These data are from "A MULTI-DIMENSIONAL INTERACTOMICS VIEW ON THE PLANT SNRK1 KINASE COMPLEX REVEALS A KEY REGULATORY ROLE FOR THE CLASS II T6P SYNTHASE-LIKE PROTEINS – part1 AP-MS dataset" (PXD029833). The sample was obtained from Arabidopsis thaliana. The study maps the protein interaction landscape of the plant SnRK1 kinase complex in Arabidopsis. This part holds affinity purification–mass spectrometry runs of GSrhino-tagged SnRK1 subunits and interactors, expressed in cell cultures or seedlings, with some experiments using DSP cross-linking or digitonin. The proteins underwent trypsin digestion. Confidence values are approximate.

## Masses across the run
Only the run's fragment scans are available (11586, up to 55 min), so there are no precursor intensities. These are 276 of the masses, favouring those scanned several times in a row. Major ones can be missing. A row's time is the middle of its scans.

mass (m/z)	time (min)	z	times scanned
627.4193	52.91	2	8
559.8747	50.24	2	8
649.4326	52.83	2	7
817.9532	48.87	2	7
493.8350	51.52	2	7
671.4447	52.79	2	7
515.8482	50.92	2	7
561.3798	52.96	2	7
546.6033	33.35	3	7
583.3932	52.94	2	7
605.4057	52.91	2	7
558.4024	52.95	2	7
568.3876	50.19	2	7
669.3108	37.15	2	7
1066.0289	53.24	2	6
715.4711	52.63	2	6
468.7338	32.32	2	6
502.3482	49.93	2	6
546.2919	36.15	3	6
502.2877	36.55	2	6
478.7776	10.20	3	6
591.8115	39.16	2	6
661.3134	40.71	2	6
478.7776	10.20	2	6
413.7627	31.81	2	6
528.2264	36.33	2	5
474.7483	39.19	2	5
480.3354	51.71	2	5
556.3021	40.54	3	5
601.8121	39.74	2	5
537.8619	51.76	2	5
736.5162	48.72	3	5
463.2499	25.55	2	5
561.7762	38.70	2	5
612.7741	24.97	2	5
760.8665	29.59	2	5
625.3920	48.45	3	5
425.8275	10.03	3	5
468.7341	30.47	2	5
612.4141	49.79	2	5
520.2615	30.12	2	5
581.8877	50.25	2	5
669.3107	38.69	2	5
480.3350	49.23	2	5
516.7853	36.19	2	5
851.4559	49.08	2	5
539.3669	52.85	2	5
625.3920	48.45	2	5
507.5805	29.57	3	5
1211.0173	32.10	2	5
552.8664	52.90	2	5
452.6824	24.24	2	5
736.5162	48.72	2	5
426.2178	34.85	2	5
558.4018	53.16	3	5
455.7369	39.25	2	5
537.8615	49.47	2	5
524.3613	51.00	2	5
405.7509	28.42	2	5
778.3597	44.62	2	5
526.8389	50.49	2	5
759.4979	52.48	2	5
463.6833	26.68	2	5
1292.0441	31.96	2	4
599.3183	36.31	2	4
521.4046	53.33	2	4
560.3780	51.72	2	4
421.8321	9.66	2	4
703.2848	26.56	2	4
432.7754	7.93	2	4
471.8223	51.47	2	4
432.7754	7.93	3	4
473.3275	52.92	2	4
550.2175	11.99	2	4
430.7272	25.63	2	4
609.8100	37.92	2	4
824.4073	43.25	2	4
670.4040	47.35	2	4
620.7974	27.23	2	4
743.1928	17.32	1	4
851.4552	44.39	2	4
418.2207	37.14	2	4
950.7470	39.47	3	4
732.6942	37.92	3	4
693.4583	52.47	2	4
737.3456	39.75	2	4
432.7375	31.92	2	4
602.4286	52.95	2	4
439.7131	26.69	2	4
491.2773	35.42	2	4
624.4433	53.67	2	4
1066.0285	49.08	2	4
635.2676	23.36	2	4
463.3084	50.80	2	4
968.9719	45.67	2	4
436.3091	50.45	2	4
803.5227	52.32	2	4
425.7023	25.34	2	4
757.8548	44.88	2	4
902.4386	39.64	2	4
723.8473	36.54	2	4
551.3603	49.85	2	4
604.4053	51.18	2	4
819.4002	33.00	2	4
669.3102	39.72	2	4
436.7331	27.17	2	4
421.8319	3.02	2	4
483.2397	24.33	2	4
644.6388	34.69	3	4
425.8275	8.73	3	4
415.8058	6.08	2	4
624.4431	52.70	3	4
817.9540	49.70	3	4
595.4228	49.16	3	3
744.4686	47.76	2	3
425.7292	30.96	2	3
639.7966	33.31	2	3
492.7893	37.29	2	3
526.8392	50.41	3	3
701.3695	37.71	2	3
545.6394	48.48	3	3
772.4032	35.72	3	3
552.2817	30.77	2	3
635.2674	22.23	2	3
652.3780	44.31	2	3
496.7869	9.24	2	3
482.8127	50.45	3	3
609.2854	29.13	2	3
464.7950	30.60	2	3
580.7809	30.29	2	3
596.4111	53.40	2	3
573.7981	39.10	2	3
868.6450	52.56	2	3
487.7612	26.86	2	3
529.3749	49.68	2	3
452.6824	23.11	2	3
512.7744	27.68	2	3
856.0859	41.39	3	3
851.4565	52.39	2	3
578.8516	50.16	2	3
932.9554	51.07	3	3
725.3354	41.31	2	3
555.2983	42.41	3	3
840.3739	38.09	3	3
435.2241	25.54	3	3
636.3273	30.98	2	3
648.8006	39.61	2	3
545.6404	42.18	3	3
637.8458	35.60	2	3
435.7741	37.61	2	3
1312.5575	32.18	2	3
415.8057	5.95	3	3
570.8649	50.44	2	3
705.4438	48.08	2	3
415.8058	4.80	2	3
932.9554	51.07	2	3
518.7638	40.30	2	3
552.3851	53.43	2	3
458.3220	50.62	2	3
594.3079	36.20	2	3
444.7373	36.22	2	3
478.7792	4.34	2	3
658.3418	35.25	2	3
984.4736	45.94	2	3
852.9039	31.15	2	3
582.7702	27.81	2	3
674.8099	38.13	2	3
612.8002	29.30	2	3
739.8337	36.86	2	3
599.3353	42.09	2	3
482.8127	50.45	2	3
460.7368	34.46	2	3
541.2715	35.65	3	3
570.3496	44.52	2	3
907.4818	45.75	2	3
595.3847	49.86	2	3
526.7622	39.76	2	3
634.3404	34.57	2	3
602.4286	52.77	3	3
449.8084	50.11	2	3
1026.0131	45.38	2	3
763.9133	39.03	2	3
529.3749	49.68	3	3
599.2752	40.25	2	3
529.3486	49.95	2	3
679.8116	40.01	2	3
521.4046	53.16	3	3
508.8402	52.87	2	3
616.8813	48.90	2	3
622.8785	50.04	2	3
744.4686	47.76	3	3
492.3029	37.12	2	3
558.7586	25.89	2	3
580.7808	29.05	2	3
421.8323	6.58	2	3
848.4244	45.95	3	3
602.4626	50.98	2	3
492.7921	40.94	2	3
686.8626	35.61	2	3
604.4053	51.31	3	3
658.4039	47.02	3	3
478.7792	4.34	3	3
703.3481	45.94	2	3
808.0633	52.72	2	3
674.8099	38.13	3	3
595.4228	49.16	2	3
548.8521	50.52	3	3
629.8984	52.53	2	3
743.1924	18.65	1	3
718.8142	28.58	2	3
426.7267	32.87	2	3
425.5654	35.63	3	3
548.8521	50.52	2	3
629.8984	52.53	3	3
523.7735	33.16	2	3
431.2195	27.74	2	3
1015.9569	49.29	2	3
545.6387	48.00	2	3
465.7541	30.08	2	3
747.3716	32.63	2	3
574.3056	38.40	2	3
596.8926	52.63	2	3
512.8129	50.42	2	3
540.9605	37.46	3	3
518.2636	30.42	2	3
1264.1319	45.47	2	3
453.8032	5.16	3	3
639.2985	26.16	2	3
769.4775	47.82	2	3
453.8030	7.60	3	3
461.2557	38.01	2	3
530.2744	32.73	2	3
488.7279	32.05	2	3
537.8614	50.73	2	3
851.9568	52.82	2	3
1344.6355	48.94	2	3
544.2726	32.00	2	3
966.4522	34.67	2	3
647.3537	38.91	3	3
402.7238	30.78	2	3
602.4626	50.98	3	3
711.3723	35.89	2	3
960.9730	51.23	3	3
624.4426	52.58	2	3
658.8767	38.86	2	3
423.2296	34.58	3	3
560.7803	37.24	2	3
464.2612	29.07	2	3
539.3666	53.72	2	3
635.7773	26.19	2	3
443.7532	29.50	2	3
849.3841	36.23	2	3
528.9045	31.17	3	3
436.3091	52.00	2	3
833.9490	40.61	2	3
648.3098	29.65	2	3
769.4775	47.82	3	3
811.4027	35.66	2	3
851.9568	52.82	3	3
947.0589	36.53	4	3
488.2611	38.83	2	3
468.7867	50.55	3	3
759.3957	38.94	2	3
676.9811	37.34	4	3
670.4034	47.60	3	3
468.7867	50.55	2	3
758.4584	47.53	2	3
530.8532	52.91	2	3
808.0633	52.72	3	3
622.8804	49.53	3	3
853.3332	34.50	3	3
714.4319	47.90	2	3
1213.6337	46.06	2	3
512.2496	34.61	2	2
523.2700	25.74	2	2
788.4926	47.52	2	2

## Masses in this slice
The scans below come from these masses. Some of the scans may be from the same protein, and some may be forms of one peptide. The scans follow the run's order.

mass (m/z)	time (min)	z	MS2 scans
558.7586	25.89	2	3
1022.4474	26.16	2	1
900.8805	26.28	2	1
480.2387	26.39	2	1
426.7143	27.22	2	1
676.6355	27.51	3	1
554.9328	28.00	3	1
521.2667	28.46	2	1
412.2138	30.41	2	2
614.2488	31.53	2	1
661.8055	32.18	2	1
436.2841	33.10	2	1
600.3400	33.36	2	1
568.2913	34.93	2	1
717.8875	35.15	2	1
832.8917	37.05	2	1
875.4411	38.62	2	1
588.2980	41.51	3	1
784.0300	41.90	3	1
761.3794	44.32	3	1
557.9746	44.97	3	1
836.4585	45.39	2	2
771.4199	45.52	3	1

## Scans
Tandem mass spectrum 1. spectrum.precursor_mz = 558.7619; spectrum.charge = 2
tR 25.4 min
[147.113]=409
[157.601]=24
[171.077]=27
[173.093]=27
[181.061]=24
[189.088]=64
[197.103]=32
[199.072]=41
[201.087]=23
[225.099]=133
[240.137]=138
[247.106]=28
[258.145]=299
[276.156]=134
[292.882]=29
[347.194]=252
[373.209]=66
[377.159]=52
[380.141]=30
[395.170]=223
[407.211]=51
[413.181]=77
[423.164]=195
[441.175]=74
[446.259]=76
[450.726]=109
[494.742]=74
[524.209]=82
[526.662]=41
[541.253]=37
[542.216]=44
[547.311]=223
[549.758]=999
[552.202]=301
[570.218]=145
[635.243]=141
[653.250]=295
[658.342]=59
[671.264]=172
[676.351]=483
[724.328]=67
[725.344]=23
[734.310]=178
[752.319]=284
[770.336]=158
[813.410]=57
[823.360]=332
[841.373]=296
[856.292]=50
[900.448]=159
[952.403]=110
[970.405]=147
Ranking:
1) ESSHETVAEK, near certain, 99%
Source protein: Acetolactate synthase small subunit 2, chloroplastic (AHASS2, Q9FFF4)
Fragment annotation:
mz,ion
147.113,y1
276.156,y2
347.194,y3
446.259,y4
547.311,y5
676.351,y6
813.410,y7
407.211,y7++
900.448,y8
450.726,y8++
441.175,b4
570.218,b5
671.264,b6
770.336,b7
841.373,b8
970.405,b9
258.145,y2-H2O
658.342,y6-H2O
199.072,b2-H2O
423.164,b4-H2O
552.202,b5-H2O
653.250,b6-H2O
752.319,b7-H2O
823.360,b8-H2O
952.403,b9-H2O
189.088,a2
413.181,a4
549.758,precursor-H2O++
173.093,int(AE-CO)
197.103,int(SH-CO)
201.087,int(AE)
225.099,int(SH)

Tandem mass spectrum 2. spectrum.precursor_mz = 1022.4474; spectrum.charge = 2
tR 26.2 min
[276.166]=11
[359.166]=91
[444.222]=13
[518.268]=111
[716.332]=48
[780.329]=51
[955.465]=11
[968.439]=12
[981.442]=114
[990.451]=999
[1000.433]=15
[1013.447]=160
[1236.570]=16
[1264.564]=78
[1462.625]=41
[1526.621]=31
Ranking:
1) SRDHTVSATHGDM(+15.99)DQNTR, very likely, 90%
Source protein: Eukaryotic initiation factor 4A-1 (EIF4A1, P41376) (or a close relative)
Fragment annotation:
mz,ion
276.166,y2
518.268,y4
780.329,y6
359.166,b3
955.465,b9
1264.564,b12
1526.621,b14
716.332,y6-CH4SO
1462.625,b14-CH4SO
1236.570,a12
990.451,precursor-CH4SO++
1013.447,precursor-H2O++

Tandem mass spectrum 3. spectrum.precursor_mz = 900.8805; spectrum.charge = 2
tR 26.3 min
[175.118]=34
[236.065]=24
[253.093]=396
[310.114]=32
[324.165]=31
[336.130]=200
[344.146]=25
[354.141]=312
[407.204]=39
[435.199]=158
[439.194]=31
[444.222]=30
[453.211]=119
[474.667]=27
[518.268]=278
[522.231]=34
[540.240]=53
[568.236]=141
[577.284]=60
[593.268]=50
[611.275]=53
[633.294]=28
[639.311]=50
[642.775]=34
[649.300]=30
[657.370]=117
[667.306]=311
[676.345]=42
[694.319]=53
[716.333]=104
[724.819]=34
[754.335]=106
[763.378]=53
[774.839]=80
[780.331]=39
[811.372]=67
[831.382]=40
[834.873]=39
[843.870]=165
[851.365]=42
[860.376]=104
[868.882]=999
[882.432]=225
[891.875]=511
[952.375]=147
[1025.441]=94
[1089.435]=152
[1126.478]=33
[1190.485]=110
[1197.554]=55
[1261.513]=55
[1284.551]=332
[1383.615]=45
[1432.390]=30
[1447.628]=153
Ranking:
1) DHTVSATHGDM(+15.99)DQNTR, near certain, 99%
Source protein: Eukaryotic initiation factor 4A-1 (EIF4A1, P41376) (or a close relative)
Fragment annotation:
mz,ion
175.118,y1
518.268,y4
633.294,y5
780.331,y6
952.375,y8
1089.435,y9
1190.485,y10
1261.513,y11
1447.628,y13
774.839,y14++
253.093,b2
354.141,b3
453.211,b4
540.240,b5
611.275,b6
716.333,y6-CH4SO
1025.441,y9-CH4SO
1284.551,y12-CH4SO
1383.615,y13-CH4SO
336.130,b3-H2O
435.199,b4-H2O
522.231,b5-H2O
593.268,b6-H2O
694.319,b7-H2O
831.382,b8-H2O
868.882,precursor-CH4SO++
891.875,precursor-H2O++
310.114,int(HGD)

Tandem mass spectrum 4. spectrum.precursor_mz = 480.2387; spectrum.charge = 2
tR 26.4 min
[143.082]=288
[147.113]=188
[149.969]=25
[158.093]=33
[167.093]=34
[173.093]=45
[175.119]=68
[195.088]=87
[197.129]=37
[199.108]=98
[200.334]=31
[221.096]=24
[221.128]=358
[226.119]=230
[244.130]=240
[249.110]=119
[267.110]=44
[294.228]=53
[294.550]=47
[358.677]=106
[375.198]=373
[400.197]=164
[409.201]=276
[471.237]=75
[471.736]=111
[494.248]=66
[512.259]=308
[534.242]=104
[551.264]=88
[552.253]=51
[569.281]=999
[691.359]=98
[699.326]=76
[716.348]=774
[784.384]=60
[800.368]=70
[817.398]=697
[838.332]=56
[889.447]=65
Ranking:
1) AATFGHGGNK, near certain, 99%
Source protein: Auxin response factor 1 (ARF1, Q8L7G0)
Fragment annotation:
mz,ion
147.113,y1
375.198,y4
512.259,y5
569.281,y6
716.348,y7
358.677,y7++
817.398,y8
409.201,y8++
143.082,b2
244.130,b3
699.326,b8
552.253,y6-NH3
800.368,y8-NH3
400.197,y8-H2O++
226.119,b3-H2O
471.237,precursor-H2O++
167.093,int(GH-CO)
173.093,int(AT)
195.088,int(GH)

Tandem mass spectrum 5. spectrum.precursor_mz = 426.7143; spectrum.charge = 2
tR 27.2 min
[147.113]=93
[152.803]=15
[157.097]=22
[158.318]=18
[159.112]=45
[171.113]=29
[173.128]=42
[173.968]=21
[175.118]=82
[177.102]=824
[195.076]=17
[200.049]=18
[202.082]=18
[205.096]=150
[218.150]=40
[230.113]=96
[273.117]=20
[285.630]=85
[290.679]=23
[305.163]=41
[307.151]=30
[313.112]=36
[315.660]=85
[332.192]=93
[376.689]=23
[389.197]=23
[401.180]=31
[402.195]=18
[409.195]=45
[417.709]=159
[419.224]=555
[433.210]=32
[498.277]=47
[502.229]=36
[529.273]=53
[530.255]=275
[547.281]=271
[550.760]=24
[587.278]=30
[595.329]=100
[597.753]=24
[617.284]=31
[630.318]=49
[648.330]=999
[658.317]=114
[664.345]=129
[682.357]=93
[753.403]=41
Ranking:
1) GFTQSNAK, near certain, 99%
Source protein: Aha1 domain-containing protein (MEC18.18, Q9LHL7)
Fragment annotation:
mz,ion
147.113,y1
218.150,y2
332.192,y3
419.224,y4
547.281,y5
648.330,y6
205.096,b2
402.195,y4-NH3
529.273,y5-H2O
530.255,y5-NH3
630.318,y6-H2O
315.660,y6-H2O++
389.197,y7-H2O++
177.102,a2
417.709,precursor-H2O++
202.082,int(SN)
230.113,int(TQ)
273.117,int(SNA)
401.180,int(QSNA)

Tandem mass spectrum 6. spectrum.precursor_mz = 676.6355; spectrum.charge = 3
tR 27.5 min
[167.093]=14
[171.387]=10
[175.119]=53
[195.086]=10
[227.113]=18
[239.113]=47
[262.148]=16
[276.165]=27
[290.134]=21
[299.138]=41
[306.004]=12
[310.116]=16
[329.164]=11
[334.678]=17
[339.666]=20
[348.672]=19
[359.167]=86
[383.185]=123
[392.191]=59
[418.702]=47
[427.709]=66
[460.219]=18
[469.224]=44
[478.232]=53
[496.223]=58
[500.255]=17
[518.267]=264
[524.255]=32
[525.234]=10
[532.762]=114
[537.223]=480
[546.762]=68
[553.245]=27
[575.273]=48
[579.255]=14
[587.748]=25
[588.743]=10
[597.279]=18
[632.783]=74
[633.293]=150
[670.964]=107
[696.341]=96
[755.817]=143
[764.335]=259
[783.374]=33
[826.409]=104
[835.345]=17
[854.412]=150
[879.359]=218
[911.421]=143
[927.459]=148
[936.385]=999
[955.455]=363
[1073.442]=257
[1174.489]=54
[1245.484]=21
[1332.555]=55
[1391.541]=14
Compared with scan 2, this peptide measures about 16.00 Da lighter. The peaks in common include scan 2's b3, b9, y2 and y4. Shifted by that mass: scan 2's y6 to 764.335.
Ranking:
1) SRDHTVSATHGDMDQNTR, near certain, 99%
Source protein: Eukaryotic initiation factor 4A-1 (EIF4A1, P41376) (or a close relative)
Fragment annotation:
mz,ion
175.119,y1
276.165,y2
518.267,y4
633.293,y5
764.335,y6
879.359,y7
936.385,y8
1073.442,y9
537.223,y9++
1174.489,y10
587.748,y10++
1332.555,y12
359.167,b3
496.223,b4
597.279,b5
299.138,b5++
696.341,b6
348.672,b6++
783.374,b7
392.191,b7++
854.412,b8
427.709,b8++
955.455,b9
478.232,b9++
546.762,b10++
575.273,b11++
632.783,b12++
755.817,b14++
500.255,y4-H2O
227.113,b2-NH3
579.255,b5-H2O
290.134,b5-H2O++
339.666,b6-H2O++
383.185,b7-H2O++
418.702,b8-H2O++
469.224,b9-H2O++
826.409,a8
927.459,a9
670.964,precursor-NH3+++
167.093,int(HG-CO)
195.086,int(HG)
239.113,int(HT)
310.116,int(HGD)

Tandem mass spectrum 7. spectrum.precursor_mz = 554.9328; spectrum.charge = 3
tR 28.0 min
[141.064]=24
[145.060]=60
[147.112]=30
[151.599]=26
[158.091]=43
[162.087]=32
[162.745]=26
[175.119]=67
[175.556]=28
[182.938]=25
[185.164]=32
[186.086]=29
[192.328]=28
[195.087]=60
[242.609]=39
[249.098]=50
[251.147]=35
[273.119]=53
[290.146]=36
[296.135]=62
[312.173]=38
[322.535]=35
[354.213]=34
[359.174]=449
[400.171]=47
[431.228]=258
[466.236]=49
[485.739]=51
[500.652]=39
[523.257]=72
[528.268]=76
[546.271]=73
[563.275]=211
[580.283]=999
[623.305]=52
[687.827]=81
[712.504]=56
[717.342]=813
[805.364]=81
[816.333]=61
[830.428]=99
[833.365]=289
Ranking:
1) SGQQHTGHIHGGFSGR, near certain, 99%
Source protein: Protein virilizer homolog (VIR, F4J8G7)
Fragment annotation:
mz,ion
175.119,y1
466.236,y4
523.257,y5
580.283,y6
717.342,y7
359.174,y7++
830.428,y8
563.275,y11++
145.060,b2
273.119,b3
833.365,b8
158.091,y1-NH3
816.333,b8-NH3
805.364,a8
186.086,int(GQ)
195.087,int(GH)
296.135,int(HTG)

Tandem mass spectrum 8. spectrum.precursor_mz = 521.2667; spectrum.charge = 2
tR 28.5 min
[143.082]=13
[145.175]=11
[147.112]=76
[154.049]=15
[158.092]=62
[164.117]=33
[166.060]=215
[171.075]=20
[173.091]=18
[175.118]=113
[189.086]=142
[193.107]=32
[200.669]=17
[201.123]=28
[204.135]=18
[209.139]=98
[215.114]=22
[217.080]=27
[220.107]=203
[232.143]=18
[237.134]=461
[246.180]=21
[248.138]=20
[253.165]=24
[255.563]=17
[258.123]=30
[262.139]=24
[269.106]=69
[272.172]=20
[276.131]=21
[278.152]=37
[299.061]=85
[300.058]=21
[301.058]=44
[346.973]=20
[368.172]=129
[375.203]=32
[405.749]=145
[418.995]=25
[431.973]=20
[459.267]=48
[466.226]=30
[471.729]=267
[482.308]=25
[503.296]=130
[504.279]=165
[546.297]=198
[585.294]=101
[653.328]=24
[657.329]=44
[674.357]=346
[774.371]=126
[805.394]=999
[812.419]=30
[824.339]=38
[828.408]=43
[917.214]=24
Ranking:
1) VHMQGSAVGR, near certain, 98%
Source protein: Auxin response factor 1 (ARF1, Q8L7G0)
Fragment annotation:
mz,ion
175.118,y1
546.297,y6
674.357,y7
805.394,y8
471.729,y9++
237.134,b2
368.172,b3
158.092,y1-NH3
215.114,y2-NH3
657.329,y7-NH3
209.139,a2
269.106,int(HM)

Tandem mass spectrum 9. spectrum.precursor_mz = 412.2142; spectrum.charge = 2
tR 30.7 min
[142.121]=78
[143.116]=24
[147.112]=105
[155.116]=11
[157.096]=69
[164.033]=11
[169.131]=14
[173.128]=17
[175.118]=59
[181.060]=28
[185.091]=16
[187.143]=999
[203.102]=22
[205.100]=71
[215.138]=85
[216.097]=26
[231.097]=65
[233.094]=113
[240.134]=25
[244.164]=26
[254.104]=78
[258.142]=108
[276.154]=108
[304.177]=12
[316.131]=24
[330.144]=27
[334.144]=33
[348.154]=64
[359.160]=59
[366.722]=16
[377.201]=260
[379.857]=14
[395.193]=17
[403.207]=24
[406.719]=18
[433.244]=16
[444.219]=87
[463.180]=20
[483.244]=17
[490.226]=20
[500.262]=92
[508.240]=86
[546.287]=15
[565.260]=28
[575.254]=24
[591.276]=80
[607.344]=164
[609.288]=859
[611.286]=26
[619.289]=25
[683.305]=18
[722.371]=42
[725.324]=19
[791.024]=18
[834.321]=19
Ranking:
1) TITMTEK, near certain, 99%
Source protein: Aha1 domain-containing protein (MEC18.18, Q9LHL7)
Fragment annotation:
mz,ion
147.112,y1
276.154,y2
377.201,y3
508.240,y4
609.288,y5
722.371,y6
215.138,b2
258.142,y2-H2O
490.226,y4-H2O
591.276,y5-H2O
187.143,a2
403.207,precursor-H2O++
203.102,int(TE-CO)
205.100,int(TM-CO)
231.097,int(TE)
233.094,int(TM)
316.131,int(TMT-H2O)
334.144,int(TMT)
463.180,int(TMTE)

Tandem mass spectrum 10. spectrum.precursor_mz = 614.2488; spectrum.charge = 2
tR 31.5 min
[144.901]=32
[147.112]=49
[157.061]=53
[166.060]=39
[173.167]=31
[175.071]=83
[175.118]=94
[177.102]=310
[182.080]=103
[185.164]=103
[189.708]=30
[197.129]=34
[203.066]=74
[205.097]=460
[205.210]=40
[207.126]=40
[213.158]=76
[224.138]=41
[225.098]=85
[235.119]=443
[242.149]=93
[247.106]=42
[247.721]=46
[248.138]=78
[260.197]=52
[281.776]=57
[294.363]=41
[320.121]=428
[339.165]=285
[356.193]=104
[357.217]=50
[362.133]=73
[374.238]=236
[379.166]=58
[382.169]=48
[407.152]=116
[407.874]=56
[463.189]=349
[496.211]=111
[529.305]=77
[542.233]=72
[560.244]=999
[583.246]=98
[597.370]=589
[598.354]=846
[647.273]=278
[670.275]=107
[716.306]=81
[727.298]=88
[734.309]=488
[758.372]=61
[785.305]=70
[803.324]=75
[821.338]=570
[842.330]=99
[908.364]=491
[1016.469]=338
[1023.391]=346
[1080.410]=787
Ranking:
1) FGDSSSSPHSGY, near certain, 99%
Source protein: Ethylene-responsive transcription factor ERF114 (ERF114, Q9FH54)
Fragment annotation:
mz,ion
182.080,y1
463.189,y4
560.244,y5
647.273,y6
734.309,y7
821.338,y8
908.364,y9
1023.391,y10
1080.410,y11
205.097,b2
320.121,b3
407.152,b4
542.233,y5-H2O
716.306,y7-H2O
803.324,y8-H2O
177.102,a2
157.061,int(SS-H2O)
175.071,int(SS)
203.066,int(DS)
225.098,int(HS)

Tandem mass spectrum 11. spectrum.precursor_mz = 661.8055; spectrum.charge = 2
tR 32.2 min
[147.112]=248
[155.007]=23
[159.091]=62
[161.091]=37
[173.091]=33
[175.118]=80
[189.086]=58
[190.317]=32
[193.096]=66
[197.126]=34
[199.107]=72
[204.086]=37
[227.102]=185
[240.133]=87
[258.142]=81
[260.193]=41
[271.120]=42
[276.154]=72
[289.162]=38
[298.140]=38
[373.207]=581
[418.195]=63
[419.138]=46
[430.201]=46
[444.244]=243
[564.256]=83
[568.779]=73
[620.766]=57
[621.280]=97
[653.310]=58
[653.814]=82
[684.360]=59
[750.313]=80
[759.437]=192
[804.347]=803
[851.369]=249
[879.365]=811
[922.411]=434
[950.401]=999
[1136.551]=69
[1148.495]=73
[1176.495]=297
Ranking:
1) MRFEGEEAPEK, near certain, 99%
Source protein: Auxin response factor 1 (ARF1, Q8L7G0)
Fragment annotation:
mz,ion
147.112,y1
276.154,y2
373.207,y3
444.244,y4
564.256,b4
621.280,b5
750.313,b6
879.365,b7
950.401,b8
1176.495,b10
258.142,y2-H2O
271.120,b2-NH3
851.369,a7
922.411,a8
1148.495,a10
199.107,int(PE-CO)
227.102,int(PE)
298.140,int(EAP)

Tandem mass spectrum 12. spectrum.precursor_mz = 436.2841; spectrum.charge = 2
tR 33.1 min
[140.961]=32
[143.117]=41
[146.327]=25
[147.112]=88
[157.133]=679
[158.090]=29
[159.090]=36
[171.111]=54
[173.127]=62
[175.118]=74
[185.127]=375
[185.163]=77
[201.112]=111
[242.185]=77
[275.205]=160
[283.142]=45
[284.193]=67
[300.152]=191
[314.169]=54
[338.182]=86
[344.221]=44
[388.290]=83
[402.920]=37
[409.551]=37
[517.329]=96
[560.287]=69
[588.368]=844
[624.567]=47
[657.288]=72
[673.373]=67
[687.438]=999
Ranking:
1) ALVAELKK, near certain, 99%
Source protein: Chaperonin 60 subunit beta 3, chloroplastic (CPN60B3, C0Z361)
Fragment annotation:
mz,ion
147.112,y1
275.205,y2
388.290,y3
517.329,y4
588.368,y5
687.438,y6
344.221,y6++
185.127,b2
284.193,b3
157.133,a2
143.117,int(VA-CO)
171.111,int(VA)
242.185,int(LK)
300.152,int(VAE)
314.169,int(AEL)

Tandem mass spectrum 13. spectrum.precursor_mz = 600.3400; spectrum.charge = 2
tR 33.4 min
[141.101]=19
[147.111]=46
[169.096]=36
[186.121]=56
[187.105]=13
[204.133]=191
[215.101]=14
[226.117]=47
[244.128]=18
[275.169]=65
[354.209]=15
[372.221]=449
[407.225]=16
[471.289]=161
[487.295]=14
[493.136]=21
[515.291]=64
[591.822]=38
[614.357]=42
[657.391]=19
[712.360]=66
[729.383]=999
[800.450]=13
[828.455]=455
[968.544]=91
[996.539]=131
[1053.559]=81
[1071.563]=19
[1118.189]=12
Ranking:
1) RTGSIVDVPAGK, near certain, 99%
Source protein: ATP synthase subunit alpha, mitochondrial (ATPA, P92549)
Fragment annotation:
mz,ion
147.111,y1
204.133,y2
275.169,y3
372.221,y4
471.289,y5
515.291,b5
614.357,b6
729.383,b7
828.455,b8
996.539,b10
1053.559,b11
186.121,y2-H2O
187.105,y2-NH3
354.209,y4-H2O
712.360,b7-NH3
487.295,a5
968.544,a10
591.822,precursor-NH3++
141.101,int(PA-CO)
169.096,int(PA)
215.101,int(VD)
226.117,int(PAG)

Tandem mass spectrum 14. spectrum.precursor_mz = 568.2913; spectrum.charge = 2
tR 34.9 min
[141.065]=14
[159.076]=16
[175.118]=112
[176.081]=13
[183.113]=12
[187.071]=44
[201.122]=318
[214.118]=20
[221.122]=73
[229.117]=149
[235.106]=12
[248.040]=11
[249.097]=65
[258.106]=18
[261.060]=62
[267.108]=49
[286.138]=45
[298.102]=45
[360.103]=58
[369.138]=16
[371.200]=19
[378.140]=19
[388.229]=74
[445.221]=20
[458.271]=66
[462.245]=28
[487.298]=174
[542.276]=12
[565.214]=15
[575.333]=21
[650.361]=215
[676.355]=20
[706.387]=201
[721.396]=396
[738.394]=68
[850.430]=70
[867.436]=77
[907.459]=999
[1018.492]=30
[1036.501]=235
Ranking:
1) VEGEAYVNVR, near certain, 99%
Source protein: Aha1 domain-containing protein (MEC18.18, Q9LHL7)
Fragment annotation:
mz,ion
175.118,y1
388.229,y3
487.298,y4
650.361,y5
721.396,y6
850.430,y7
907.459,y8
1036.501,y9
229.117,b2
286.138,b3
371.200,y3-NH3
1018.492,y9-H2O
201.122,a2
159.076,int(EG-CO)
187.071,int(EG)
214.118,int(VN)
235.106,int(AY)
258.106,int(GEA)

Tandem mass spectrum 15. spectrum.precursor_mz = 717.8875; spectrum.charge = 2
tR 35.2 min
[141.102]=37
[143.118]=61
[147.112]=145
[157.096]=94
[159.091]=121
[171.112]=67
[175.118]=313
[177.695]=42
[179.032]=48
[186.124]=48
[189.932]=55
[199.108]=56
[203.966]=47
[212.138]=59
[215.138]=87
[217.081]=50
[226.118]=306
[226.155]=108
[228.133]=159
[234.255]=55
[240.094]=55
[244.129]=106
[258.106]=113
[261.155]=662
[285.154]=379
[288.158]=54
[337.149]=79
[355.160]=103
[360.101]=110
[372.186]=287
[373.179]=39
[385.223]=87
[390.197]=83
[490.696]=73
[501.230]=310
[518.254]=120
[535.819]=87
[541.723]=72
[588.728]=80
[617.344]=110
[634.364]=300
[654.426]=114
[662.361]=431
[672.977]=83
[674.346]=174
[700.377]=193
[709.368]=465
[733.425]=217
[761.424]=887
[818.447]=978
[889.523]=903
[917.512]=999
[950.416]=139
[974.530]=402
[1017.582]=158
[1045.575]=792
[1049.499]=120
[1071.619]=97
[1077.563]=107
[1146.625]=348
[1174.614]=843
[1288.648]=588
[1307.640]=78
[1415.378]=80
Ranking:
1) RFSGTIVGVQENK, near certain, 99%
Source protein: Auxin response factor 1 (ARF1, Q8L7G0)
Fragment annotation:
mz,ion
147.112,y1
261.155,y2
390.197,y3
518.254,y4
674.346,y6
662.361,b6
761.424,b7
818.447,b8
917.512,b9
1045.575,b10
1174.614,b11
1288.648,b12
244.129,y2-NH3
372.186,y3-H2O
501.230,y4-NH3
634.364,a6
889.523,a9
1017.582,a10
1146.625,a11
709.368,precursor-NH3++
157.096,int(VG)
215.138,int(TI)
228.133,int(VQ)
258.106,int(QE)
285.154,int(GVQ)

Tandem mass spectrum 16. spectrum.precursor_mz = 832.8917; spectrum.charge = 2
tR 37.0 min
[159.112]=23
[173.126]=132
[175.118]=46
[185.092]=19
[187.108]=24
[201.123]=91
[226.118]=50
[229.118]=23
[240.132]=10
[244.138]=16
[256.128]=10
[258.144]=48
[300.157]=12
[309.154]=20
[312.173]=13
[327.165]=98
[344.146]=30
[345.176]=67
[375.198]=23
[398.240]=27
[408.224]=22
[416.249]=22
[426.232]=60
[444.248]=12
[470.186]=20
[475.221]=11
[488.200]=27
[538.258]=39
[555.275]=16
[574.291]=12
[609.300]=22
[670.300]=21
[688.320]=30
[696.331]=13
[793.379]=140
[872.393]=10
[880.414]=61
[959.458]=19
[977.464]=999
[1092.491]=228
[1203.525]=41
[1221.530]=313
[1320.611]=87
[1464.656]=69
Ranking:
1) SLGSVEDPSPSAYAER, near certain, 99%
Source protein: Protein virilizer homolog (VIR, F4J8G7)
Fragment annotation:
mz,ion
175.118,y1
375.198,y3
538.258,y4
609.300,y5
696.331,y6
793.379,y7
880.414,y8
977.464,y9
1092.491,y10
1221.530,y11
1320.611,y12
1464.656,y14
201.123,b2
258.144,b3
345.176,b4
444.248,b5
688.320,b7
872.393,b9
959.458,y9-H2O
1203.525,y11-H2O
240.132,b3-H2O
327.165,b4-H2O
426.232,b5-H2O
555.275,b6-H2O
670.300,b7-H2O
173.126,a2
416.249,a5
159.112,int(SV-CO)
185.092,int(PS)
187.108,int(SV)
229.118,int(VE)
256.128,int(PSA)
344.146,int(VED)

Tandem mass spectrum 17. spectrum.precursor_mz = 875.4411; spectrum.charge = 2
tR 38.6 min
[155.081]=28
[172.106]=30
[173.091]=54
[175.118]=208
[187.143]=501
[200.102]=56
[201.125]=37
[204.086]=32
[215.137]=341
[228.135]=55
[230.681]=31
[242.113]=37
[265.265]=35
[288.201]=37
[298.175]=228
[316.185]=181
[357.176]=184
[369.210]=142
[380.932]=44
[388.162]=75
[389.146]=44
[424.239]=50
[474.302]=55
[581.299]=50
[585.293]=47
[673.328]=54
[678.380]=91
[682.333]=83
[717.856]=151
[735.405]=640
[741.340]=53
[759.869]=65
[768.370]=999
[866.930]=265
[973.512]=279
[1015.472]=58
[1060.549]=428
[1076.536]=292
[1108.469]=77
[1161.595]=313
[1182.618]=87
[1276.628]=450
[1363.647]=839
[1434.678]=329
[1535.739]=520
Ranking:
1) TLTASDTSTHGGFSVLR, near certain, 99%
Source protein: Auxin response factor 1 (ARF1, Q8L7G0) (or a close relative)
Fragment annotation:
mz,ion
175.118,y1
288.201,y2
474.302,y4
678.380,y6
735.405,y7
973.512,y9
1060.549,y10
1161.595,y11
581.299,y11++
1276.628,y12
1363.647,y13
682.333,y13++
1434.678,y14
717.856,y14++
1535.739,y15
768.370,y15++
215.137,b2
316.185,b3
1015.472,b10
673.328,y13-H2O++
759.869,y15-NH3++
298.175,b3-H2O
369.210,b4-H2O
187.143,a2
866.930,precursor-NH3++
155.081,int(TA-H2O)
173.091,int(TA)

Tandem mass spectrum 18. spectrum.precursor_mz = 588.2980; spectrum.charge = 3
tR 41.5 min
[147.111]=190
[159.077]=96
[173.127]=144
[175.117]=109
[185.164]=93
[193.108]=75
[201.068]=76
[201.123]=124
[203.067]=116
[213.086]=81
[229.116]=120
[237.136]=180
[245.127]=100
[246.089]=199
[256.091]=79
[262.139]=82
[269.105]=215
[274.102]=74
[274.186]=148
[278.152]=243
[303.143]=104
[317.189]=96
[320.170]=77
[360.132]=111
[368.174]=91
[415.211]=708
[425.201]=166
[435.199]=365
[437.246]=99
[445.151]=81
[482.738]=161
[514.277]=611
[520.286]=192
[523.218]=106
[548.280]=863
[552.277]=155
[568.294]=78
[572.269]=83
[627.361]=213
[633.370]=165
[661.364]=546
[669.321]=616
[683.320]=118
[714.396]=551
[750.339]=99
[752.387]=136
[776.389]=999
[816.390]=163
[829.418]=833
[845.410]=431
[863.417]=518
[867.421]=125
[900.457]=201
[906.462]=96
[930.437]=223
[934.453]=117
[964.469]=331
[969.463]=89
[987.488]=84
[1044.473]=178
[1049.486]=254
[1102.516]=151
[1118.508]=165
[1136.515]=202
Ranking:
1) YRDLIDSADSIVHMK, near certain, 99%
Source protein: Conserved oligomeric Golgi complex subunit 1 (COG1, Q9FFF3)
Fragment annotation:
mz,ion
147.111,y1
278.152,y2
415.211,y3
514.277,y4
627.361,y5
714.396,y6
829.418,y7
900.457,y8
987.488,y9
1102.516,y10
320.170,b2
435.199,b3
548.280,b4
661.364,b5
776.389,b6
863.417,b7
934.453,b8
1049.486,b9
1136.515,b10
303.143,b2-NH3
845.410,b7-H2O
1118.508,b10-H2O
520.286,a4
633.370,a5
906.462,a8
159.077,int(SA)
173.127,int(SI-CO)
201.123,int(SI)
203.067,int(DS)
229.116,int(DL)
256.091,int(DSA-H2O)
269.105,int(HM)
274.102,int(DSA)
368.174,int(VHM)
437.246,int(SIVH)

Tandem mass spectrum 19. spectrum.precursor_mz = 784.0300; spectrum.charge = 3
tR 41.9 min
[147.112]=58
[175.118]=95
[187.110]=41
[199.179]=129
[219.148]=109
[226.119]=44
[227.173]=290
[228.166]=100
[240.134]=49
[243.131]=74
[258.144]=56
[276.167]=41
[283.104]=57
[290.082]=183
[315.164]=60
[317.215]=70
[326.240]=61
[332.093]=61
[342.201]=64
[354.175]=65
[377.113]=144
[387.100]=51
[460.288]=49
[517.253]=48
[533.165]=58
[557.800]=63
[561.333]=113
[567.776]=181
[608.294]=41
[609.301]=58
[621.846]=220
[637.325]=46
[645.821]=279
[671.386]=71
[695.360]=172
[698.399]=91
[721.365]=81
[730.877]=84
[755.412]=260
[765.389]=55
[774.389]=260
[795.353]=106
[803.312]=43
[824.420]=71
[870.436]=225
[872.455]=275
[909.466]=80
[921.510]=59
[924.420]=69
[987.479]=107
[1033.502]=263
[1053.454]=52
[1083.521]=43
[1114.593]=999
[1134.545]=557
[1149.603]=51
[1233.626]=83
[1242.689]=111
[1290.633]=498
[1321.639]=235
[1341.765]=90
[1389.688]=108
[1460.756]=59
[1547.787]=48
Ranking: unidentified

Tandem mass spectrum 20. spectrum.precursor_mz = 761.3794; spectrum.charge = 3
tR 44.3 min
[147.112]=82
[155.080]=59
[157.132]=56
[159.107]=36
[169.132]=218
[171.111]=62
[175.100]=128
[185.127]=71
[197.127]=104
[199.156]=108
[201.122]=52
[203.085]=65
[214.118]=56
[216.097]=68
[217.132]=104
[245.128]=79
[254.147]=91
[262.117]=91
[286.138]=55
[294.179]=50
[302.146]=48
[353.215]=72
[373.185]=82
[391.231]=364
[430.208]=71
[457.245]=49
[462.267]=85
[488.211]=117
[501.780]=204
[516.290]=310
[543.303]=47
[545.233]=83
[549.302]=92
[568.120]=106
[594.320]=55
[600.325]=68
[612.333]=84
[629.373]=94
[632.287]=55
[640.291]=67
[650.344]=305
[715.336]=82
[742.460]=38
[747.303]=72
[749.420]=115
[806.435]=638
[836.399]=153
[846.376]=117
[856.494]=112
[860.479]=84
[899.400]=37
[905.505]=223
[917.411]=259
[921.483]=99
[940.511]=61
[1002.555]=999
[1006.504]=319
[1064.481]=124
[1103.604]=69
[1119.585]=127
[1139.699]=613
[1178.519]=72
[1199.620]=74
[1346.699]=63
Ranking: no confident match

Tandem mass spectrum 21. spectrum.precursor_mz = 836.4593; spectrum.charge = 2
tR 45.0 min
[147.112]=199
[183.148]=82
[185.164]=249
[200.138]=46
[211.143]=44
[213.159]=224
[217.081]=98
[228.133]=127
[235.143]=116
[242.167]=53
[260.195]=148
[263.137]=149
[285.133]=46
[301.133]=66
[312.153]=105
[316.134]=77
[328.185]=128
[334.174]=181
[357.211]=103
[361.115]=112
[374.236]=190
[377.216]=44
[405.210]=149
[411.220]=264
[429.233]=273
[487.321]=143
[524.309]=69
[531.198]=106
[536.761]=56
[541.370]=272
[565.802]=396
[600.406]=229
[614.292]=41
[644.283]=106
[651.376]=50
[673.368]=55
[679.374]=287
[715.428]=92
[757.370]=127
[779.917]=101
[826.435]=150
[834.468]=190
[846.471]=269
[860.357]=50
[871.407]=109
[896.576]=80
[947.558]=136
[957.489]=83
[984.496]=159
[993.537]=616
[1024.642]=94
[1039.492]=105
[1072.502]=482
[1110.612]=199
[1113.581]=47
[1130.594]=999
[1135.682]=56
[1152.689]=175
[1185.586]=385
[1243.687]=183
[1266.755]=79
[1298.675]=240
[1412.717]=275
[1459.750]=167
Ranking:
1) LVDTIHFMDILNLK, near certain, 99%
Source protein: Kinase family with ARM repeat domain-containing protein (CTEXP, F4II29)
Fragment annotation:
mz,ion
147.112,y1
260.195,y2
374.236,y3
487.321,y4
600.406,y5
715.428,y6
846.471,y7
993.537,y8
1130.594,y9
565.802,y9++
1243.687,y10
1459.750,y12
779.917,y13++
213.159,b2
328.185,b3
429.233,b4
679.374,b6
826.435,b7
957.489,b8
1072.502,b9
536.761,b9++
1185.586,b10
1298.675,b11
1412.717,b12
357.211,y3-NH3
1113.581,y9-NH3
411.220,b4-H2O
524.309,b5-H2O
185.164,a2
651.376,a6
200.138,int(LN-CO)
217.081,int(DT)
228.133,int(LN)
285.133,int(HF)
531.198,int(HFMD)
Likely interfering peptide: MNDAEYLSMISAVVK, 2+, precursor 835.91. Ions: b3 361.115, y8 834.468, y9 947.558, y10 1110.612

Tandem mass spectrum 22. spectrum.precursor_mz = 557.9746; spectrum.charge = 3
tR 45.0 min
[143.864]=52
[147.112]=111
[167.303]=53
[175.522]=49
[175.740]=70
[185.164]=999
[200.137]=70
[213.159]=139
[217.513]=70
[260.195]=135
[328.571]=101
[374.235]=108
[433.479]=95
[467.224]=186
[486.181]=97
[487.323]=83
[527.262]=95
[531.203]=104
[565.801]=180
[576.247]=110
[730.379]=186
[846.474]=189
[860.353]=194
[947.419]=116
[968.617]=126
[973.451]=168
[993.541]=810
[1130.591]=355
The same neutral mass as scan 21, at another charge and at about the same time. Shared peaks include that scan's y1, y2, y3, y4, y7, y8, y9 and y9++.
Ranking:
1) LVDTIHFMDILNLK, near certain, 99%
Source protein: Kinase family with ARM repeat domain-containing protein (CTEXP, F4II29)
Fragment annotation:
mz,ion
147.112,y1
260.195,y2
374.235,y3
487.323,y4
846.474,y7
993.541,y8
1130.591,y9
565.801,y9++
730.379,y12++
213.159,b2
185.164,a2
467.224,int(DTIH)

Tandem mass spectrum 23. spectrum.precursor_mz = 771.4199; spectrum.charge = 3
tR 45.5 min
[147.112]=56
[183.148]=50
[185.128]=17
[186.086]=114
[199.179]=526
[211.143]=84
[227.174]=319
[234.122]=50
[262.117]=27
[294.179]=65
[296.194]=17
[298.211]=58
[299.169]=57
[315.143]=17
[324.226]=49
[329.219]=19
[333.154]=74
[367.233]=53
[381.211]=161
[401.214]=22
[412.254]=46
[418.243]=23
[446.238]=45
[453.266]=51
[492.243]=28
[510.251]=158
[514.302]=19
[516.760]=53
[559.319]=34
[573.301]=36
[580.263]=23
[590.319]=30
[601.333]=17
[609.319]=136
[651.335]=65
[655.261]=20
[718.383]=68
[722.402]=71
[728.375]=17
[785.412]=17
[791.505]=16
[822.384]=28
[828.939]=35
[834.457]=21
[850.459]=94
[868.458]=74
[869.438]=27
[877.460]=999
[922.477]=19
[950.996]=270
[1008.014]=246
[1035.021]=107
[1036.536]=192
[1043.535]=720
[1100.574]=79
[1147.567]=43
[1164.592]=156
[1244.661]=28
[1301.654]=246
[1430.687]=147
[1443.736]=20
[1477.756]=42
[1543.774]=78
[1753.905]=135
Ranking:
1) LLANFPLLEHQWQIVESFK, near certain, 99%
Source protein: Conserved oligomeric Golgi complex subunit 1 (COG1, Q9FFF3)
Fragment annotation:
mz,ion
147.112,y1
294.179,y2
381.211,y3
510.251,y4
609.319,y5
722.402,y6
850.459,y7
1036.536,y8
1164.592,y9
1301.654,y10
651.335,y10++
1430.687,y11
1543.774,y12
828.939,y13++
1753.905,y14
877.460,y14++
950.996,y15++
1008.014,y16++
1043.535,y17++
227.174,b2
298.211,b3
412.254,b4
559.319,b5
492.243,y4-H2O
1147.567,y9-NH3
868.458,y14-H2O++
1035.021,y17-NH3++
199.179,a2
183.148,int(PL-CO)
185.128,int(LA)
186.086,int(AN)
211.143,int(PL)
234.122,int(NF-CO)
262.117,int(NF)
299.169,int(LAN)
315.143,int(QW)
324.226,int(PLL)
333.154,int(ANF)
446.238,int(LANF)
453.266,int(PLLE)
718.383,int(PLLEHQ)

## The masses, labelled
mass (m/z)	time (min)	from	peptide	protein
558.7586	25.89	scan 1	ESSHETVAEK	AHASS2
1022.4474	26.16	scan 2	SRDHTVSATHGDM(+15.99)DQNTR	EIF4A1 (or a close relative)
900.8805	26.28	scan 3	DHTVSATHGDM(+15.99)DQNTR	EIF4A1 (or a close relative)
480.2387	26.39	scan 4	AATFGHGGNK	ARF1
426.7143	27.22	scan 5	GFTQSNAK	MEC18.18
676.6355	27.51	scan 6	SRDHTVSATHGDMDQNTR	EIF4A1 (or a close relative)
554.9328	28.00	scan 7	SGQQHTGHIHGGFSGR	VIR
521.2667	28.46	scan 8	VHMQGSAVGR	ARF1
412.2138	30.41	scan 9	TITMTEK	MEC18.18
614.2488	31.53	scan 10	FGDSSSSPHSGY	ERF114
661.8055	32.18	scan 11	MRFEGEEAPEK	ARF1
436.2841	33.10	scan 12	ALVAELKK	CPN60B3
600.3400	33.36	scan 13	RTGSIVDVPAGK	ATPA
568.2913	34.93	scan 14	VEGEAYVNVR	MEC18.18
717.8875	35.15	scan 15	RFSGTIVGVQENK	ARF1
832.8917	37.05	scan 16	SLGSVEDPSPSAYAER	VIR
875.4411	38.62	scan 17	TLTASDTSTHGGFSVLR	ARF1 (or a close relative)
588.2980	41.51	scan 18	YRDLIDSADSIVHMK	COG1
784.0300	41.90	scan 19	unknown	-
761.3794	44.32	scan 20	unknown	-
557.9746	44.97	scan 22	LVDTIHFMDILNLK	CTEXP
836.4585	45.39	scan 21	LVDTIHFMDILNLK	CTEXP
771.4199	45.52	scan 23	LLANFPLLEHQWQIVESFK	COG1

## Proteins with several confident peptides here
- Scans 2, 3 and 6: 2 peptides of Eukaryotic initiation factor 4A-1 (EIF4A1, P41376). These scans cover residues 300-317 of its 412 residues. Each could also come from a close relative.
- Scans 4, 8, 11, 15 and 17: 5 peptides of Auxin response factor 1 (ARF1, Q8L7G0). These scans cover residues 127-143, 296-319, 415-424 and 547-556 of its 665 residues. 1 of the peptides could also come from a close relative.
- Scans 5, 9 and 14: 3 peptides of Aha1 domain-containing protein (MEC18.18, Q9LHL7). These scans cover residues 66-75, 225-231 and 251-258 of its 360 residues.
- Scans 7 and 16: 2 peptides of Protein virilizer homolog (VIR, F4J8G7). These scans cover residues 473-488 and 1816-1831 of its 2138 residues.
- Scans 18 and 23: 2 peptides of Conserved oligomeric Golgi complex subunit 1 (COG1, Q9FFF3). These scans cover residues 66-80 and 182-200 of its 1068 residues.